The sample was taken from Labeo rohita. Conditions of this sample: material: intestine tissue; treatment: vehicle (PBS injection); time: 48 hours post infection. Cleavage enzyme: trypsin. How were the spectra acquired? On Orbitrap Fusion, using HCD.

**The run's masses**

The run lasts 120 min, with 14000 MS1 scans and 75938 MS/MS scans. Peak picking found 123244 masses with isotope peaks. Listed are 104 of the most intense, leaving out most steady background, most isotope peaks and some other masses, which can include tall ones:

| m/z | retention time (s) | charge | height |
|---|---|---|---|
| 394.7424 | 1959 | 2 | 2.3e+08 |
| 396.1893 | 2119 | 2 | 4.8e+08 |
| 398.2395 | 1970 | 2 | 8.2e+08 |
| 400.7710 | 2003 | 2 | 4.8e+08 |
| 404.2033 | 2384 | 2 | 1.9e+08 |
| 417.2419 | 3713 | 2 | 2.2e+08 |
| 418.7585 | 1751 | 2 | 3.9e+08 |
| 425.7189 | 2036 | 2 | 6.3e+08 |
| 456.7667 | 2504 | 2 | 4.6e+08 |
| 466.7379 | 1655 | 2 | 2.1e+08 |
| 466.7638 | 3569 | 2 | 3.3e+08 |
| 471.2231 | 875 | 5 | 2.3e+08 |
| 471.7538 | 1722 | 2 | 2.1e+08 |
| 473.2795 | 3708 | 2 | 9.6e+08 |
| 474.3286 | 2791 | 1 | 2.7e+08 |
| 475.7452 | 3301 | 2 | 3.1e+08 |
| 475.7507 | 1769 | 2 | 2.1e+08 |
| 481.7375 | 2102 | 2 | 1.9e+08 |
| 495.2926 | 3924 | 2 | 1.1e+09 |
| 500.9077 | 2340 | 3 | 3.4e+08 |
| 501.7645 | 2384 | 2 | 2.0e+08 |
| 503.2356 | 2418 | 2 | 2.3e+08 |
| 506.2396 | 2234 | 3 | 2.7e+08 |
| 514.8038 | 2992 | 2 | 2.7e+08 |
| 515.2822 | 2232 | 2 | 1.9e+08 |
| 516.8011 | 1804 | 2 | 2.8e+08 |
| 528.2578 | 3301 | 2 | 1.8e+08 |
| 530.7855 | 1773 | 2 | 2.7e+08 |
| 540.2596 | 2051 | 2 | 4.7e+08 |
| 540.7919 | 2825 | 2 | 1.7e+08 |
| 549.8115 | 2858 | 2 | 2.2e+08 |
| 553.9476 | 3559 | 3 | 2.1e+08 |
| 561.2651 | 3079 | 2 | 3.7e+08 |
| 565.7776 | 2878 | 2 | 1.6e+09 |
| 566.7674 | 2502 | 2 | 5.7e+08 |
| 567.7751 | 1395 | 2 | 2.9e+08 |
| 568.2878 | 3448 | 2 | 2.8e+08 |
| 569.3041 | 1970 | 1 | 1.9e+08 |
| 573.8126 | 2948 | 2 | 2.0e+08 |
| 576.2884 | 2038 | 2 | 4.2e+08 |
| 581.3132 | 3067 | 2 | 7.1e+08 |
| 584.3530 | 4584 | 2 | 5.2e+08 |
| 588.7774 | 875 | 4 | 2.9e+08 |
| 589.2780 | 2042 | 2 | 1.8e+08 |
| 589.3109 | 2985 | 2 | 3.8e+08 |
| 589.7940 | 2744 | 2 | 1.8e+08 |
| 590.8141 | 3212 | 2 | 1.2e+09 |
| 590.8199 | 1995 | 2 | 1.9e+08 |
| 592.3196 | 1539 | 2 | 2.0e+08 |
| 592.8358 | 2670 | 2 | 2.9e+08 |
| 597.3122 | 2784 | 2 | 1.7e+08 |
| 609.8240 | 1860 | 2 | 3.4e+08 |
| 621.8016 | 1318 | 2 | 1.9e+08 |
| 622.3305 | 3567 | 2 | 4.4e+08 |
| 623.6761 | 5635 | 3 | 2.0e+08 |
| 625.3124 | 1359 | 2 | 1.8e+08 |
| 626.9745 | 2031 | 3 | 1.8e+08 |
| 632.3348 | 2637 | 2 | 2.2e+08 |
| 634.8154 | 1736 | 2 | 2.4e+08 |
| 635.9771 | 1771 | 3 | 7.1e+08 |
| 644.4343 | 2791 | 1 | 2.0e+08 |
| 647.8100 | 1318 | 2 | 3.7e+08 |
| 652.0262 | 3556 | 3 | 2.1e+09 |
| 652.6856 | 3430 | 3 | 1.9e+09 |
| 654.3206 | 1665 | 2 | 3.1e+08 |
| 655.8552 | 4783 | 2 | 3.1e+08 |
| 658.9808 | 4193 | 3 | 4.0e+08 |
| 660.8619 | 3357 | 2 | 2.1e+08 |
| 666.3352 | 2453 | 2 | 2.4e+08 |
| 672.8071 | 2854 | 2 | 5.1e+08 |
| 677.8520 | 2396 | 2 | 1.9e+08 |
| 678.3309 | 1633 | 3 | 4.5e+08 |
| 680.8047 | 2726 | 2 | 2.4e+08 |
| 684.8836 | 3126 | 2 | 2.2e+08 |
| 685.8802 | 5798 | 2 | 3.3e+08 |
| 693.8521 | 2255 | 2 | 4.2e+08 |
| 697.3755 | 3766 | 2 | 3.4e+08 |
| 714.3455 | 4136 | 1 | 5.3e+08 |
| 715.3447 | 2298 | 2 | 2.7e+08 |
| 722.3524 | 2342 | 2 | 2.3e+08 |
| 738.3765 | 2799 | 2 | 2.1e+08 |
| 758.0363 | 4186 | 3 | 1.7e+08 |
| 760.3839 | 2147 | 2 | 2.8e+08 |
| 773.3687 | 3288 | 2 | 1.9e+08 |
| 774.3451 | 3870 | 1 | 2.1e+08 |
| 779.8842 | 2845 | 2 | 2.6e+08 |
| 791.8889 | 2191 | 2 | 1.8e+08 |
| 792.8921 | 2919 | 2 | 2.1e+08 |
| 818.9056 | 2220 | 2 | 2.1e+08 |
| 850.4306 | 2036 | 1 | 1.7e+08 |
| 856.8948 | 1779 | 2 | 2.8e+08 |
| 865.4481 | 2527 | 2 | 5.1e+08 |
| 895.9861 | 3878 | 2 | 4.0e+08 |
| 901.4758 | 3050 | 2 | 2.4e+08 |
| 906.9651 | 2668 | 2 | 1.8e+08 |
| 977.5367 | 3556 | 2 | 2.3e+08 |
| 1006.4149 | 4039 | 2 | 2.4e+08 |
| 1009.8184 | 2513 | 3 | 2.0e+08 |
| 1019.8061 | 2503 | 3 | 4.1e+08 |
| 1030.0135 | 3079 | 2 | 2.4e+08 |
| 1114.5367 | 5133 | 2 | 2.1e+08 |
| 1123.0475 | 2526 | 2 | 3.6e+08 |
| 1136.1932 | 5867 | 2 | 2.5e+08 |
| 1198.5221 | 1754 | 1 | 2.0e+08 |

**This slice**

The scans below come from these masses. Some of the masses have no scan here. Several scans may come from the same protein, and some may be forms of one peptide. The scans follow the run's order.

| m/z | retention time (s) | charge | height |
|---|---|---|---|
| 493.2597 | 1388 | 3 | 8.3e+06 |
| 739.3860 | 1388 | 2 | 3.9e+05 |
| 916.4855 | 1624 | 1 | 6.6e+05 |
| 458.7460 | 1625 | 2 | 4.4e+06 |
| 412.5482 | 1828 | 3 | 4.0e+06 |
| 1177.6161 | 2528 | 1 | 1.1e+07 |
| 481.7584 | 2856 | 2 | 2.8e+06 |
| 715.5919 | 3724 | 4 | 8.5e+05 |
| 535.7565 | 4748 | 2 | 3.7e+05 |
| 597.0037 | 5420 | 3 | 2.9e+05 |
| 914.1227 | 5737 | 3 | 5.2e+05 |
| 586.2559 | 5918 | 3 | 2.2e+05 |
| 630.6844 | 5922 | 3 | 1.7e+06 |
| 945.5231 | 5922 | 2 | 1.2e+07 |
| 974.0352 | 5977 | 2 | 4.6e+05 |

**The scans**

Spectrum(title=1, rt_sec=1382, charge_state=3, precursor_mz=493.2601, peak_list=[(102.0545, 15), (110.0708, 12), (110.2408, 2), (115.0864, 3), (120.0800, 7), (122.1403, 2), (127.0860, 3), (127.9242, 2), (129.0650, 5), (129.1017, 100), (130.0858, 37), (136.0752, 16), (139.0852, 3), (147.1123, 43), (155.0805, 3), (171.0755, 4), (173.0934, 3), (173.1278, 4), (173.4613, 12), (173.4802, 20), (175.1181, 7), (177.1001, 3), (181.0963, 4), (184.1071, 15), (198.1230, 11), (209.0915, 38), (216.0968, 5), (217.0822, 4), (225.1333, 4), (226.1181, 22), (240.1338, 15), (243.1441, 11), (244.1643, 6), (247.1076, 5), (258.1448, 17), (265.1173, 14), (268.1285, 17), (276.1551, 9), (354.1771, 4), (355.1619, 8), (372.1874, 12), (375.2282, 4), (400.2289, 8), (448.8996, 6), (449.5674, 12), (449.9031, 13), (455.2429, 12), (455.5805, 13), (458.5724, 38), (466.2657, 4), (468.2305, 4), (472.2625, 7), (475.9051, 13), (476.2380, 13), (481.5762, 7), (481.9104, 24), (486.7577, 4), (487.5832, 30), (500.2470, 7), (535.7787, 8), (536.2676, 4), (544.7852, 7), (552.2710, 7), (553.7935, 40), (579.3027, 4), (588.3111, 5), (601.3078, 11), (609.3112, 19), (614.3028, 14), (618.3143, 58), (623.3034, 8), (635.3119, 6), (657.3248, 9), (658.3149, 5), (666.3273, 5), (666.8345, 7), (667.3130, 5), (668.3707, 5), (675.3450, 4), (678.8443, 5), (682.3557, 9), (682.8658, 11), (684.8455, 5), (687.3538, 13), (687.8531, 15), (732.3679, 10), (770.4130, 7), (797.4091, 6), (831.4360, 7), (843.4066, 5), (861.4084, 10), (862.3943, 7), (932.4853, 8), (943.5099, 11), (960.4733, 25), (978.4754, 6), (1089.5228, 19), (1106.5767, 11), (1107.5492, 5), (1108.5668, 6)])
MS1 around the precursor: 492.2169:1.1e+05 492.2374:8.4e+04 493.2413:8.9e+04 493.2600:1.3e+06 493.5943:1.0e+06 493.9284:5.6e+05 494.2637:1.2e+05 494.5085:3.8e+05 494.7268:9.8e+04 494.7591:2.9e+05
Peak identities:
102.0545 → Imm-E
129.1017 → y1-H2O+
130.0858 → y1-NH3+
136.0752 → Imm-Y
147.1123 → y1+
225.1333 → b2-H2O+
226.1181 → b2-NH3+
243.1441 → b2+
258.1448 → y2-H2O+
268.1285 → b4++
276.1551 → y2+
354.1771 → b3-H2O+
355.1619 → b3-NH3+
372.1874 → b3+
375.2282 → y3+
455.2429 → y11+++
455.5805 → y11+++ isotope
472.2625 → y8++
487.5832 → precursor-NH3+++
544.7852 → y9-H2O++
552.2710 → b9++
553.7935 → y9++
601.3078 → y5+
609.3112 → y10-H2O++
618.3143 → y10++
657.3248 → b11-H2O++
666.3273 → b11++
666.8345 → b11++ isotope
682.3557 → y11++
943.5099 → y8+
1106.5767 → y9+
Suggested sequence: NKEYSVRPEVEK (prob. 99%)
From: ES1 mitochondrial-like protein (ROHU_006021, A0A498MZM5)

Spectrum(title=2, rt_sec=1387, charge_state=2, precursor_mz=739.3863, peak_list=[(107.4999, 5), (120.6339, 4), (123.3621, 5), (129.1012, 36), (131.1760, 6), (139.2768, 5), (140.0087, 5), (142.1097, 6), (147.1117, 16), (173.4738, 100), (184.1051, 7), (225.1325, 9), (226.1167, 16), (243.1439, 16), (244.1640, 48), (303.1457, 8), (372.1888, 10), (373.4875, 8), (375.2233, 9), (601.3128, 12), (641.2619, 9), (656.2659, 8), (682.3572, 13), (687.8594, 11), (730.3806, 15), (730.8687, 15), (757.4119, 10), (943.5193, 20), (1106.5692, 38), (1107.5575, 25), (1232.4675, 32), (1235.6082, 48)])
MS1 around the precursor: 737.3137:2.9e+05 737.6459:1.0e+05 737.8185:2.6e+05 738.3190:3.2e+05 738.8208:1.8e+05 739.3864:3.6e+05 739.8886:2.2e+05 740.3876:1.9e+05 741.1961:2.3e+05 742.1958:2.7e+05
The same neutral mass as scan 1, in a different charge state and at about the same time. Shared peaks include scan 1's b2+, b3+, y1+, y3+, y5+, y8+, y9+ and y11++.
Peak identities:
129.1012 → y1-H2O+
147.1117 → y1+
225.1325 → b2-H2O+
226.1167 → b2-NH3+
243.1439 → b2+
372.1888 → b3+
375.2233 → y3+
601.3128 → y5+
682.3572 → y11++
730.3806 → precursor-H2O++
730.8687 → precursor-NH3++
757.4119 → y6+
943.5193 → y8+
1106.5692 → y9+
1235.6082 → y10+
Suggested sequence: NKEYSVRPEVEK (prob. 99%)
From: ES1 mitochondrial-like protein (ROHU_006021, A0A498MZM5)

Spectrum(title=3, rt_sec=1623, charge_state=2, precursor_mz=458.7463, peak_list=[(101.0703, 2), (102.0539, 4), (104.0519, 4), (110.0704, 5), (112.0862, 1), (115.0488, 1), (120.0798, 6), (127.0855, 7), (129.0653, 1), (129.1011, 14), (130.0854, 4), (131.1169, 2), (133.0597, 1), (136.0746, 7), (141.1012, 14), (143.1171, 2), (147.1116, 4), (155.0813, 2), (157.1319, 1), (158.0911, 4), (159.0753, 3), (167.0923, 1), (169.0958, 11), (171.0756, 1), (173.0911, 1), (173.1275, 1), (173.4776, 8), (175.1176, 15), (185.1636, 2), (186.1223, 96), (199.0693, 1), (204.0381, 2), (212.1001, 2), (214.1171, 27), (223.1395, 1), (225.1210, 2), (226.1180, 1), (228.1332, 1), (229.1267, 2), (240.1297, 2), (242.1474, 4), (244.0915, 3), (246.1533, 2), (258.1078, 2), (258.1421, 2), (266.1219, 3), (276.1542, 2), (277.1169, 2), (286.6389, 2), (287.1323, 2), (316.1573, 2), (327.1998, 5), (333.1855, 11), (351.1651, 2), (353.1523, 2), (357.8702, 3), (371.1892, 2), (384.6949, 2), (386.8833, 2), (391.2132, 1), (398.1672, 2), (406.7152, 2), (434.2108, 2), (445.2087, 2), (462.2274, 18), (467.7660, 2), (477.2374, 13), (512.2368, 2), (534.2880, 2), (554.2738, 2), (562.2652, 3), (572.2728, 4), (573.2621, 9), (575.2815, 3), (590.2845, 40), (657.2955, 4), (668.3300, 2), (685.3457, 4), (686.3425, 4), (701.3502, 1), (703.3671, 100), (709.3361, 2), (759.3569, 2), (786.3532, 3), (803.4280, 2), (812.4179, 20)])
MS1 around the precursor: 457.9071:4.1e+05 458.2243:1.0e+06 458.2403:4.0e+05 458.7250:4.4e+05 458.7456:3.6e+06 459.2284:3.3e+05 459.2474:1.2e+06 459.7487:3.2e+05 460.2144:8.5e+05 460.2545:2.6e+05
Peak identities:
101.0703 → Imm-Q
102.0539 → Imm-E
112.0862 → Imm-R-NH3
158.0911 → y1-NH3+
159.0753 → int. SA
175.1176 → y1+
186.1223 → a2+
214.1171 → b2+
229.1267 → y2-NH3+
242.1474 → int. LQ
246.1533 → y2+
258.1078 → int. QE
286.6389 → y5-H2O++
287.1323 → y5-NH3++
316.1573 → y3-NH3+
327.1998 → b3+
333.1855 → y3+
371.1892 → int. LQE
462.2274 → y4+
572.2728 → y5-H2O+
573.2621 → y5-NH3+
590.2845 → y5+
686.3425 → y6-NH3+
703.3671 → y6+
Suggested sequence: NVLQESAR (prob. 99%)
From: ES1 mitochondrial-like protein (ROHU_006021, A0A498MZM5)

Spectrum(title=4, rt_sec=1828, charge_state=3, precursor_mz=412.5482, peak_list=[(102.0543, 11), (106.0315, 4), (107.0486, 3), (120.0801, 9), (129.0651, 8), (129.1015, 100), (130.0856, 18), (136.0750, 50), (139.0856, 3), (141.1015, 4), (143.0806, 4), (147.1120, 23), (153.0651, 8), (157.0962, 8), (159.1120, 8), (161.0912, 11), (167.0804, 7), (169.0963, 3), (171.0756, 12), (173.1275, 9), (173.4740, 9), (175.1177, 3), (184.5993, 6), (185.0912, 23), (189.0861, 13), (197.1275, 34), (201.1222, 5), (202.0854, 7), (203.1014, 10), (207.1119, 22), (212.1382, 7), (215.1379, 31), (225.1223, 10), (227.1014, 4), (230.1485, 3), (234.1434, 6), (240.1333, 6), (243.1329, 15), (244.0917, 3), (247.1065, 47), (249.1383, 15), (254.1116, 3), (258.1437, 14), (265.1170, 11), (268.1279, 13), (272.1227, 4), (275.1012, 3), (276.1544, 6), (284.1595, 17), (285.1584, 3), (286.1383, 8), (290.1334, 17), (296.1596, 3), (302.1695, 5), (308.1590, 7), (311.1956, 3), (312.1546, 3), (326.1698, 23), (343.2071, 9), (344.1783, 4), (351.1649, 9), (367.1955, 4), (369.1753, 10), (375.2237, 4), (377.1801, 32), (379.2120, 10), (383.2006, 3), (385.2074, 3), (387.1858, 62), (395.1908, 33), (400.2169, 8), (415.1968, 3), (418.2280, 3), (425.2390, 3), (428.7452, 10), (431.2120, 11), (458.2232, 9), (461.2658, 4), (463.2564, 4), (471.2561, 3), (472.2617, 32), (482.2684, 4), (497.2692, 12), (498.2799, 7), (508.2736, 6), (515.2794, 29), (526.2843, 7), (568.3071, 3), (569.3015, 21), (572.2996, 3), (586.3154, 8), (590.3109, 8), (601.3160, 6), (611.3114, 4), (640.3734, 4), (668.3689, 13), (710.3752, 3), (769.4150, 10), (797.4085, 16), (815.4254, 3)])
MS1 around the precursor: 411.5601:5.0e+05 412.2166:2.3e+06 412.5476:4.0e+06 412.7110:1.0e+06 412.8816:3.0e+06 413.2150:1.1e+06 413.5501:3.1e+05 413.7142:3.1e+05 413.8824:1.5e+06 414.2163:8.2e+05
Compared with scan 2, the neutral mass is about 242.14 Da lighter. The peaks in common include scan 2's y1+, y3+ and y5+.
Peak identities:
102.0543 → a1+
129.1015 → y1-H2O+
130.0856 → y1-NH3+
136.0750 → Imm-Y
147.1120 → y1+
258.1437 → y2-H2O+
265.1170 → a2+
275.1012 → b2-H2O+
276.1544 → y2+
375.2237 → y3+
379.2120 → y6++
428.7452 → y7++
463.2564 → y8-H2O++
472.2617 → y8++
601.3160 → y5+
Suggested sequence: EYSVRPEVEK (prob. 99%)
From: ES1 mitochondrial-like protein (ROHU_006021, A0A498MZM5)

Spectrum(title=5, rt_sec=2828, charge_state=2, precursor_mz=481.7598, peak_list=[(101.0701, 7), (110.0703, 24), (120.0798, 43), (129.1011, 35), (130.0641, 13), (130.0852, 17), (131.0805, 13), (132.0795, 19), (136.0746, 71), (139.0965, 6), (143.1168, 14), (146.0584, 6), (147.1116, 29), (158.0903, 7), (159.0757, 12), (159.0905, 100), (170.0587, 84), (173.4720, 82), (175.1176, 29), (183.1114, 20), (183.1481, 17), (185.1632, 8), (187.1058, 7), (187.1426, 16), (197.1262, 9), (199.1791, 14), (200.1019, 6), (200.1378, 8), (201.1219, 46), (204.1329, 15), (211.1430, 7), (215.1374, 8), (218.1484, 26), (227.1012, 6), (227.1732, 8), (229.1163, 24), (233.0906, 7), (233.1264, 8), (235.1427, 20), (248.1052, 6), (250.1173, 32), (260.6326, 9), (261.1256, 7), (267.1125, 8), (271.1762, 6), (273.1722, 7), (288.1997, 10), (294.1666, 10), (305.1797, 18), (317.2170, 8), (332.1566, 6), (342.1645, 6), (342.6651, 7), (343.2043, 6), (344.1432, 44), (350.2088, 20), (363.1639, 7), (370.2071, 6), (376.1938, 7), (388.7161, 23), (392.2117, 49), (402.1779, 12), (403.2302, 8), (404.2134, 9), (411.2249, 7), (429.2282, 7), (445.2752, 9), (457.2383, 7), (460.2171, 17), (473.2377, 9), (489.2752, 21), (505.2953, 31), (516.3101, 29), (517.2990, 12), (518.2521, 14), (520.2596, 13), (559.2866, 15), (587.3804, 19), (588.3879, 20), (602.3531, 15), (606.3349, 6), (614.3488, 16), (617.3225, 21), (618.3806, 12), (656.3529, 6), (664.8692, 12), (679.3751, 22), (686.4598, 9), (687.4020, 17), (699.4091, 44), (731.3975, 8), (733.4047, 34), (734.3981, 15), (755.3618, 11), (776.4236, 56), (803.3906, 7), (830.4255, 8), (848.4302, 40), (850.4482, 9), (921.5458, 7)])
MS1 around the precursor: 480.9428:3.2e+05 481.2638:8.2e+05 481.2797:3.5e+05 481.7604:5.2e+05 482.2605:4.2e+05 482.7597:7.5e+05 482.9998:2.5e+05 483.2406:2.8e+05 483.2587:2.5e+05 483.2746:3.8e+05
Peak identities:
101.0701 → Imm-Q
129.1011 → y1-H2O+
130.0852 → y1-NH3+
136.0746 → Imm-Y
147.1116 → y1+
159.0905 → Imm-W
200.1378 → y2-H2O+
201.1219 → y2-NH3+
218.1484 → y2+
317.2170 → y3+
332.1566 → int. PYA
363.1639 → int. YAQ
370.2071 → int. AQVA
388.7161 → y7++
445.2752 → y4+
460.2171 → int. PYAQ
473.2377 → precursor-NH3++
516.3101 → y5+
559.2866 → int. PYAQV
679.3751 → y6+
776.4236 → y7+
Suggested sequence: WPYAQVAK (prob. 99%)
From: ES1 mitochondrial-like protein (ROHU_006021, A0A498MZM5)
Further peaks fit a co-eluting peptide: LDDLISTGK, 2+, precursor 481.26. Ions: y2+ 204.1329, b2+ 229.1163, y3+ 305.1797, b3+ 344.1432, y4+ 392.2117, y5+ 505.2953, y6+ 618.3806, y7+ 733.4047, y8+ 848.4302

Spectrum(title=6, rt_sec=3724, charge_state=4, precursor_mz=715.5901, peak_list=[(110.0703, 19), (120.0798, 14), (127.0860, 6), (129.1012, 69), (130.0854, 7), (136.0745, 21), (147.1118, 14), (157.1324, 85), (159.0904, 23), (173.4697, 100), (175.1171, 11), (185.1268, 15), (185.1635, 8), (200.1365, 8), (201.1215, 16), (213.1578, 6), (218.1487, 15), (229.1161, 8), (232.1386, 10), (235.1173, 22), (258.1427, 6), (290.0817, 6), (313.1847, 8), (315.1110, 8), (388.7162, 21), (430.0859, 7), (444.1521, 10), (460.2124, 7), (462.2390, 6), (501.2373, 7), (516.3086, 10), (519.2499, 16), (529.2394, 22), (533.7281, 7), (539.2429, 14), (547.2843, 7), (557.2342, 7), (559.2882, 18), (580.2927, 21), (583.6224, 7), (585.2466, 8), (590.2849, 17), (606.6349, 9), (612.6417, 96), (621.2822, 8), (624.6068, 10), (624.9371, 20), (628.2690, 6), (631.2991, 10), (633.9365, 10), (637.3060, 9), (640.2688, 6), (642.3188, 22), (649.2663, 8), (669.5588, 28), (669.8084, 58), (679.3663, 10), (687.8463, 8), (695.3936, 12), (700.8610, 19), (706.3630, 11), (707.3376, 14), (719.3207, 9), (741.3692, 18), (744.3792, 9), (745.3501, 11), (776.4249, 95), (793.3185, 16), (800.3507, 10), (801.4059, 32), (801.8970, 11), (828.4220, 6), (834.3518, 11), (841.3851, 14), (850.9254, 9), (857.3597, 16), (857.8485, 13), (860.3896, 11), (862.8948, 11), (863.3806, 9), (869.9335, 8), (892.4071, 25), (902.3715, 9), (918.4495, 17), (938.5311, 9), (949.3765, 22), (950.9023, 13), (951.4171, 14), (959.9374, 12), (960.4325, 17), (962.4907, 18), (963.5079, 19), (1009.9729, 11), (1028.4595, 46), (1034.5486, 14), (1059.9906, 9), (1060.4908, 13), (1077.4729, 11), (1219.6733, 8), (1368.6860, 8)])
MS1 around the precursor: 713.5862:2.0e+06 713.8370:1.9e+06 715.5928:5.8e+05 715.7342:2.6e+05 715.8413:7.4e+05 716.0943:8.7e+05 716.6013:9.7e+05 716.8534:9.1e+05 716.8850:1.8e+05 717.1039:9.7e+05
Relative to scan 5, the neutral mass is about 1896.83 Da heavier. The peaks in common include scan 5's y1+, y2+, y5+, y6+, y7+ and y7++.
Peak identities:
110.0703 → Imm-H
129.1012 → y1-H2O+
130.0854 → y1-NH3+
136.0745 → Imm-Y
147.1118 → y1+
157.1324 → a2+
159.0904 → Imm-W
185.1268 → b2+
200.1365 → y2-H2O+
201.1215 → y2-NH3+
218.1487 → y2+
258.1427 → int. TVG
315.1110 → int. PGC(+57.02)
388.7162 → y7++
444.1521 → int. PGC(+57.02)E
460.2124 → int. PYAQ
516.3086 → y5+
557.2342 → int. PGC(+57.02)EL
621.2822 → y15+++
628.2690 → b6+
669.5588 → y23++++
669.8084 → y23++++ isotope
679.3663 → y6+
776.4249 → y7+
862.8948 → y14++
892.4071 → y23+++
951.4171 → y16-NH3++
959.9374 → y16++
960.4325 → y16++ isotope
1059.9906 → y18++
1060.4908 → y18++ isotope
Suggested sequence: AIPGC(+57.02)ELTVGHDTEC(+57.02)EKWPYAQVAK (prob. 99%)
From: ES1 mitochondrial-like protein (ROHU_006021, A0A498MZM5)

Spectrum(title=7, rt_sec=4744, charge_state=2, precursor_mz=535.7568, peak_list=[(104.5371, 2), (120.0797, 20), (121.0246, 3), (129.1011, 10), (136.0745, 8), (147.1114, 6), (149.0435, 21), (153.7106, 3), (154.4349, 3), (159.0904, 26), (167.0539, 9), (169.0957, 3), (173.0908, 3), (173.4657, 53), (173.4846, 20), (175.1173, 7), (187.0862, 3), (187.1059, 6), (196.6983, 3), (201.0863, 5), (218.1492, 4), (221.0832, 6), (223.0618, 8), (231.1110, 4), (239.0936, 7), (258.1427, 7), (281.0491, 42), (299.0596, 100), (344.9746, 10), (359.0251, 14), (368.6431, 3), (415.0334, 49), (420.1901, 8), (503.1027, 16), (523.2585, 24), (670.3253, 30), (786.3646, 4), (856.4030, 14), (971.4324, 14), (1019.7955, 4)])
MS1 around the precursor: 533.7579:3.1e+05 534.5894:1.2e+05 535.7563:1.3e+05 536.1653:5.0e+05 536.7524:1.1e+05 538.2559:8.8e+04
Peak identities:
120.0797 → Imm-F
159.0904 → Imm-W
175.1173 → y1+
187.1059 → a2+
420.1901 → y6-NH3++
523.2585 → y4+
670.3253 → y5+
856.4030 → y6+
971.4324 → y7+
Suggested sequence: VDWFSNFR (prob. 95%)
From: Mitochondrial inner membrane protease ATP23 (ROHU_020220, A0A498LJY8)

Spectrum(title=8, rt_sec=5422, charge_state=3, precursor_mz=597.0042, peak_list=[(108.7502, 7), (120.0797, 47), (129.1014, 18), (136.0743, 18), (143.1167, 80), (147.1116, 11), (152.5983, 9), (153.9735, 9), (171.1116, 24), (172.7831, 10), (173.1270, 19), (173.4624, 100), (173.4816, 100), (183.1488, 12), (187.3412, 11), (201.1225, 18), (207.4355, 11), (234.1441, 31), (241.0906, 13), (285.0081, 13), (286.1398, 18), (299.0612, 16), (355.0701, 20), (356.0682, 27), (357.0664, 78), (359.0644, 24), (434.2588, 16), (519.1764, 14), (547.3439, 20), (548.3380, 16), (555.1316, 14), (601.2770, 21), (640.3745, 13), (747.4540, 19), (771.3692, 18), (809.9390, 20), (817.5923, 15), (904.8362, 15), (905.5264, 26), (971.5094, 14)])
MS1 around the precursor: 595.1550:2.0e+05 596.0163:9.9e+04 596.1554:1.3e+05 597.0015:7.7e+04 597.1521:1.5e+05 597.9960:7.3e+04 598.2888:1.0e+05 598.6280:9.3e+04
Peak identities:
129.1014 → y1-H2O+
143.1167 → a2+
147.1116 → y1+
171.1116 → b2+
234.1441 → y2+
286.1398 → b3+
434.2588 → y4+
547.3439 → y5+
747.4540 → y7+
809.9390 → y15++
905.5264 → y9+
971.5094 → b9+
Suggested sequence: GIDLDKEISASLLSLSK (prob. 99%)
From: AIG1-type G domain-containing protein (ROHU_009784, A0A498LTE2)

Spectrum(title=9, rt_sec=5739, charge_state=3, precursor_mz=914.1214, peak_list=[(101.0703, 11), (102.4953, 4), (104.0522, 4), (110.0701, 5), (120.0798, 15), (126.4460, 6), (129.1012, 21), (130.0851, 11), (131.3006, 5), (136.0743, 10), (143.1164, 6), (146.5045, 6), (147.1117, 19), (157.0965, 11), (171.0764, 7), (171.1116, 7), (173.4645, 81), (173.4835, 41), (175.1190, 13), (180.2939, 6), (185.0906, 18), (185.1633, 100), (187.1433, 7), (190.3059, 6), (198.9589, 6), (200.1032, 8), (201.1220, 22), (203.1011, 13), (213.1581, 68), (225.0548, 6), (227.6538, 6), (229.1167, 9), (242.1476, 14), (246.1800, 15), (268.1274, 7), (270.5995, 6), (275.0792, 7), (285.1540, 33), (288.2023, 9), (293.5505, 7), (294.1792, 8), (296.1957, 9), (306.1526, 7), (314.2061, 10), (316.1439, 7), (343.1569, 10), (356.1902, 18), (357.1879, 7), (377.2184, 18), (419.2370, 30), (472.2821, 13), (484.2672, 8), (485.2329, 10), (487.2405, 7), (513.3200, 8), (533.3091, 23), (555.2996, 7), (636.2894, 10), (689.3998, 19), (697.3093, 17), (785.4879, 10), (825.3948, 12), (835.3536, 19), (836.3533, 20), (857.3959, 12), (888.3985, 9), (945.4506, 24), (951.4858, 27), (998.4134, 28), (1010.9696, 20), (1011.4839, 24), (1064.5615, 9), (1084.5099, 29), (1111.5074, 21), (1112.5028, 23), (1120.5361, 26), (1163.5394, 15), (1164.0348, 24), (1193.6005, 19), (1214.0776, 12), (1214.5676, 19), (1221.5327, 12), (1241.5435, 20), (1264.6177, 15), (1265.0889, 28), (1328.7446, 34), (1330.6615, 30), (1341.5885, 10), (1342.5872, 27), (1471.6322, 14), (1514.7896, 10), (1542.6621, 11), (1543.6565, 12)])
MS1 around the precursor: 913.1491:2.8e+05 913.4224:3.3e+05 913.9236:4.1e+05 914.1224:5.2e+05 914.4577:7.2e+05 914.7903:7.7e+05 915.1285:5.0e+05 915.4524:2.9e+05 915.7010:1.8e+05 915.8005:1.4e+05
Peak identities:
104.0522 → Imm-M
110.0701 → Imm-H
120.0798 → Imm-F
129.1012 → y1-H2O+
130.0851 → y1-NH3+
147.1117 → y1+
185.1633 → a2+
213.1581 → b2+
246.1800 → y2+
296.1957 → b3-H2O+
314.2061 → b3+
377.2184 → y3+
484.2672 → b5-H2O+
533.3091 → y5+
555.2996 → b6-H2O+
689.3998 → y7+
945.4506 → y17++
951.4858 → y9+
1010.9696 → y18++
1011.4839 → b9+
1064.5615 → y10+
1084.5099 → y19++
1111.5074 → y20-NH3++
1163.5394 → y21++
1164.0348 → y21++ isotope
1193.6005 → y11+
1214.0776 → y22++
1264.6177 → y23++
1330.6615 → y12+
1514.7896 → y14+
Suggested sequence: LVTTSAFMC(+57.02)NTAIHEIFDGVGVMVK (prob. 99%)
From: ES1 mitochondrial-like protein (ROHU_006021, A0A498MZM5)

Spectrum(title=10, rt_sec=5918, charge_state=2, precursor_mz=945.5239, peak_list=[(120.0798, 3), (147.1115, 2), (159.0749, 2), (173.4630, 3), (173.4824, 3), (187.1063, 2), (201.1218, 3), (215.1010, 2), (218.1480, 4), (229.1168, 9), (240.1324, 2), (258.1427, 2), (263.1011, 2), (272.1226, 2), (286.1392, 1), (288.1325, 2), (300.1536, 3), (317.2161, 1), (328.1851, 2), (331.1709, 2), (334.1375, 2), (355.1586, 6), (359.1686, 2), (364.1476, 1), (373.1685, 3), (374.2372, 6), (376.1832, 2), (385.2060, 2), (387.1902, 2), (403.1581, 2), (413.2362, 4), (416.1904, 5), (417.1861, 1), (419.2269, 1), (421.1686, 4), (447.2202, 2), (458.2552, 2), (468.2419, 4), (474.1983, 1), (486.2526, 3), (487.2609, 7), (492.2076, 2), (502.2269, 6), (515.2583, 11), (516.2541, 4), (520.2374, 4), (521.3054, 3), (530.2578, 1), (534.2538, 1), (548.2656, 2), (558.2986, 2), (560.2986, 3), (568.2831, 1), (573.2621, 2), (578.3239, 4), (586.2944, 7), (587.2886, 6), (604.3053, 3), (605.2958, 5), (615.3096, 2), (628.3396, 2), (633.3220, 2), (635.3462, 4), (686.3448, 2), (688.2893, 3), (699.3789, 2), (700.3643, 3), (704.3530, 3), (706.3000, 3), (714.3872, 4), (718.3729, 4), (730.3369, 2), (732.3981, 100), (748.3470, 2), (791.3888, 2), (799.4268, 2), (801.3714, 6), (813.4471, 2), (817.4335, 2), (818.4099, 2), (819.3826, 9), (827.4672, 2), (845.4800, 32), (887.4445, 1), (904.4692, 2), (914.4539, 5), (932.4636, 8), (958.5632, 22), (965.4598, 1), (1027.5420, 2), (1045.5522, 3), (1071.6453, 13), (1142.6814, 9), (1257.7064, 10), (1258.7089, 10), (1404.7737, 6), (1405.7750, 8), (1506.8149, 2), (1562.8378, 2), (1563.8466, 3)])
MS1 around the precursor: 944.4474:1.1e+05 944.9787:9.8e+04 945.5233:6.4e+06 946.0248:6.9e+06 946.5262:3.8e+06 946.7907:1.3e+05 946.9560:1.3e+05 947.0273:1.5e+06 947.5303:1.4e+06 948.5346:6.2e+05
Peak identities:
120.0798 → Imm-F
147.1115 → y1+
159.0749 → int. GT
187.1063 → int. DV-CO
201.1218 → a2+
215.1010 → int. DV
218.1480 → y2+
229.1168 → b2+
240.1324 → int. VGT-H2O
258.1427 → int. VGT
263.1011 → int. FD
272.1226 → int. DVG
300.1536 → int. DAL
317.2161 → y3+
328.1851 → b3+
334.1375 → int. FDA
359.1686 → int. PGGF
364.1476 → int. TFD
373.1685 → int. DVGT
374.2372 → y4+
385.2060 → b4+
413.2362 → int. DALI
416.1904 → int. PGGFG
421.1686 → int. GTFD
447.2202 → int. FDAL
458.2552 → a5+
468.2419 → b5-H2O+
486.2526 → b5+
515.2583 → int. PGGFGV
521.3054 → y5+
578.3239 → y6+
615.3096 → b6-H2O+
633.3220 → b6+
635.3462 → y7+
730.3369 → b7-H2O+
732.3981 → y8+
748.3470 → b7+
791.3888 → a8+
801.3714 → b8-H2O+
819.3826 → b8+
845.4800 → y9+
904.4692 → a9+
914.4539 → b9-H2O+
932.4636 → b9+
958.5632 → y10+
1027.5420 → b10-H2O+
1045.5522 → b10+
1071.6453 → y11+
1142.6814 → y12+
1257.7064 → y13+
1258.7089 → y13+ isotope
1404.7737 → y14+
1405.7750 → y14+ isotope
1562.8378 → y16+
Suggested sequence: IDVGTFDALIIPGGFGVAK (prob. 99%)
From: ES1 mitochondrial-like protein (ROHU_006021, A0A498MZM5)

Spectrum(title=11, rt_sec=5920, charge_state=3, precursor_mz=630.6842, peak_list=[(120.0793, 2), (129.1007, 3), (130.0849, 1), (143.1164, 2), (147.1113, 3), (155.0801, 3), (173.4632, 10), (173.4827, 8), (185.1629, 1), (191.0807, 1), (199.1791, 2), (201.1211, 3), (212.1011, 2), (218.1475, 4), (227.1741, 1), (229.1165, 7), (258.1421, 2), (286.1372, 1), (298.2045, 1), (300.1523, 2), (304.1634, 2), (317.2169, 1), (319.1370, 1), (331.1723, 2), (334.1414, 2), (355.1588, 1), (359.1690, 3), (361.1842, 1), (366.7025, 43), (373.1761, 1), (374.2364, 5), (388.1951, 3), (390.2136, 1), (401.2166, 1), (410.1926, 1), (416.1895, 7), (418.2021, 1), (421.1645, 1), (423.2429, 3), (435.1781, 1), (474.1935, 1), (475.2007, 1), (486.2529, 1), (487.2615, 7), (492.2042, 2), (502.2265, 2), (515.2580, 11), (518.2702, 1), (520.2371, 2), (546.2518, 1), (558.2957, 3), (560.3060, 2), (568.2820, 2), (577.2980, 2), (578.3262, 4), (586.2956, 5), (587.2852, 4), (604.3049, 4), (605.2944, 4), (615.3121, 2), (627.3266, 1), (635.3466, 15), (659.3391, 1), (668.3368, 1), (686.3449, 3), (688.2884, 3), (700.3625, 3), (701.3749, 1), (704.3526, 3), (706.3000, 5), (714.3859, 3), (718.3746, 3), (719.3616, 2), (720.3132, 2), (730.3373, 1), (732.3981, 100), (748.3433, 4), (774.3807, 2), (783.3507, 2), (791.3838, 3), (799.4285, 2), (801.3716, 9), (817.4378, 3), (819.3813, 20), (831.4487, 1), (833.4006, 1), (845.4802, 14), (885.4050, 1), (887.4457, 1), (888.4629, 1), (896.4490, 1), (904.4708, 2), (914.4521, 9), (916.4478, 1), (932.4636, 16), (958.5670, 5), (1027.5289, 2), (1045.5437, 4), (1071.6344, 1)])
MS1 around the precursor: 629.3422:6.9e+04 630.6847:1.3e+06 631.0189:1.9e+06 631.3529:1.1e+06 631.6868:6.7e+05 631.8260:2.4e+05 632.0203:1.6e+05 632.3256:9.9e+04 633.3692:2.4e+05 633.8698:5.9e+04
The same neutral mass as scan 10, in a different charge state and at about the same time. The peaks in common include that scan's y3+, y4+, y6+, y7+, y8+, y9+, y10+ and y11+.
Peak identities:
120.0793 → Imm-F
129.1007 → y1-H2O+
130.0849 → y1-NH3+
147.1113 → y1+
155.0801 → int. PG
199.1791 → int. LI-CO
201.1211 → a2+
212.1011 → int. PGG
218.1475 → y2+
227.1741 → int. LI
229.1165 → b2+
258.1421 → int. VGT
300.1523 → int. DAL
304.1634 → int. FGV
317.2169 → y3+
319.1370 → int. GGFG
359.1690 → int. PGGF
361.1842 → int. GFGV
366.7025 → y8++
374.2364 → y4+
416.1895 → int. PGGFG
423.2429 → y9++
486.2529 → b5+
515.2580 → int. PGGFGV
578.3262 → y6+
615.3121 → b6-H2O+
635.3466 → y7+
730.3373 → b7-H2O+
732.3981 → y8+
748.3433 → b7+
791.3838 → a8+
801.3716 → b8-H2O+
819.3813 → b8+
831.4487 → y17++
845.4802 → y9+
904.4708 → a9+
914.4521 → b9-H2O+
932.4636 → b9+
958.5670 → y10+
1027.5289 → b10-H2O+
1045.5437 → b10+
1071.6344 → y11+
Suggested sequence: IDVGTFDALIIPGGFGVAK (prob. 99%)
From: ES1 mitochondrial-like protein (ROHU_006021, A0A498MZM5)

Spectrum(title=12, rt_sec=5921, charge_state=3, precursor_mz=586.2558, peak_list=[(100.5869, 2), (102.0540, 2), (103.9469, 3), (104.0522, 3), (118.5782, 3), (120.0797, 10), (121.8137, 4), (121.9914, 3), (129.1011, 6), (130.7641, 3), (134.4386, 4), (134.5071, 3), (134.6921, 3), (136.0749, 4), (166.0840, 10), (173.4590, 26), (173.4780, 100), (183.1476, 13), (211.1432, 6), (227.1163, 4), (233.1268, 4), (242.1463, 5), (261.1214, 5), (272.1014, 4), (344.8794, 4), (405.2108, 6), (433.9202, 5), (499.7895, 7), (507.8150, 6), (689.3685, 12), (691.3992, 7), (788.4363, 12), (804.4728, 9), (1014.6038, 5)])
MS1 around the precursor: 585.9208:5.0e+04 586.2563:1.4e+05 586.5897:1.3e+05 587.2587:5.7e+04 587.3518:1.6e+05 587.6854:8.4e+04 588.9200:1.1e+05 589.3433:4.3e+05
Peak identities: -
Suggested sequence: unknown

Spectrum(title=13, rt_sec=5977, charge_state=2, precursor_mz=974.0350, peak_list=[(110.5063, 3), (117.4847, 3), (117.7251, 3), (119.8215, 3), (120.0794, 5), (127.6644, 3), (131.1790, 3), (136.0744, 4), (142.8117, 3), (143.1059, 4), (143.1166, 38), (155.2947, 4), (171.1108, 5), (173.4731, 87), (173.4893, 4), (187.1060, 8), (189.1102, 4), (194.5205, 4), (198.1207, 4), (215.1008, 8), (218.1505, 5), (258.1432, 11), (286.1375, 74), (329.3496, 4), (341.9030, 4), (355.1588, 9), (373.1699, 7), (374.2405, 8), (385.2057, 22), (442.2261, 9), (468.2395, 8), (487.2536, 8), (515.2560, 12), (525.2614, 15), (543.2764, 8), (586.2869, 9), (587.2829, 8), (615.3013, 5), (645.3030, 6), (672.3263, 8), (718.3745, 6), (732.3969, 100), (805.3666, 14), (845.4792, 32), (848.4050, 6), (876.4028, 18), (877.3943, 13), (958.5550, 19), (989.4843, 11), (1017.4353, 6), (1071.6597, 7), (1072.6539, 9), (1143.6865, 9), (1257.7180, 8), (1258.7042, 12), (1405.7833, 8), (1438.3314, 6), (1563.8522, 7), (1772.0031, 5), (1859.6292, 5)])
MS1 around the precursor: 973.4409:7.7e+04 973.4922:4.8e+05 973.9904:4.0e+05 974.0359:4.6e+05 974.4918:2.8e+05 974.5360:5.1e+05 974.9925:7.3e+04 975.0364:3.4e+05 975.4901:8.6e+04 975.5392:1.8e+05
Compared with scan 10, this peptide measures about 57.02 Da heavier. Shared peaks include that scan's y2+, y4+, y8+, y9+, y10+, y11+ and y13+. Shifted by that mass: that scan's b2+ to 286.1375, b3+ to 385.2057, b4+ to 442.2261, b5+ to 543.2764, b7+ to 805.3666.
Peak identities:
120.0794 → Imm-F
143.1166 → a1+
171.1108 → b1+
187.1060 → int. DV-CO
215.1008 → int. DV
218.1505 → y2+
258.1432 → a2+
286.1375 → b2+
373.1699 → int. DVGT
374.2405 → y4+
385.2057 → b3+
442.2261 → b4+
515.2560 → int. PGGFGV
525.2614 → b5-H2O+
543.2764 → b5+
672.3263 → b6-H2O+
732.3969 → y8+
805.3666 → b7+
845.4792 → y9+
848.4050 → a8+
876.4028 → b8+
958.5550 → y10+
989.4843 → b9+
1071.6597 → y11+
1072.6539 → y11+ isotope
1257.7180 → y13+
Suggested sequence: (+57.02)-IDVGTFDALIIPGGFGVAK (prob. 90%)
From: ES1 mitochondrial-like protein (ROHU_006021, A0A498MZM5)

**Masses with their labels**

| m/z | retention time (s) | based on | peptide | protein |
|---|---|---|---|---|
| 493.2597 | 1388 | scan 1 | NKEYSVRPEVEK | ES1 mitochondrial-like protein (A0A498MZM5) |
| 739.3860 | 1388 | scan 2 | NKEYSVRPEVEK | ES1 mitochondrial-like protein (A0A498MZM5) |
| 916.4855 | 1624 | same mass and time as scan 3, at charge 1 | NVLQESAR | ES1 mitochondrial-like protein (A0A498MZM5) |
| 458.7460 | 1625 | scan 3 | NVLQESAR | ES1 mitochondrial-like protein (A0A498MZM5) |
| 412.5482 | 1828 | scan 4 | EYSVRPEVEK | ES1 mitochondrial-like protein (A0A498MZM5) |
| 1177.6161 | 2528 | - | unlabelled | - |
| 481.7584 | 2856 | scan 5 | WPYAQVAK | ES1 mitochondrial-like protein (A0A498MZM5) |
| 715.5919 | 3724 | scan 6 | AIPGC(+57.02)ELTVGHDTEC(+57.02)EKWPYAQVAK | ES1 mitochondrial-like protein (A0A498MZM5) |
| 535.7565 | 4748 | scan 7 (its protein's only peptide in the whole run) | VDWFSNFR | Mitochondrial inner membrane protease ATP23 (A0A498LJY8) (rests on one peptide) |
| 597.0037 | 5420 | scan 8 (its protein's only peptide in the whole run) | GIDLDKEISASLLSLSK | AIG1-type G domain-containing protein (A0A498LTE2) (rests on one peptide) |
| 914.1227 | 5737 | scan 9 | LVTTSAFMC(+57.02)NTAIHEIFDGVGVMVK | ES1 mitochondrial-like protein (A0A498MZM5) |
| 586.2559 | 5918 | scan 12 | unlabelled | - |
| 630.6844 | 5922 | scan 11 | IDVGTFDALIIPGGFGVAK | ES1 mitochondrial-like protein (A0A498MZM5) |
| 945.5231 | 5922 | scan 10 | IDVGTFDALIIPGGFGVAK | ES1 mitochondrial-like protein (A0A498MZM5) |
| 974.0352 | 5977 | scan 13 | (+57.02)-IDVGTFDALIIPGGFGVAK | ES1 mitochondrial-like protein (A0A498MZM5) |

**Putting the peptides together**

- Scans 1, 2, 3, 4, 5, 6, 9, 10, 11 and 13: 7 peptides of ES1 mitochondrial-like protein (ROHU_006021, A0A498MZM5). These scans cover residues 63-70, 82-100, 109-120, 145-169 and 194-218 of its 224 residues.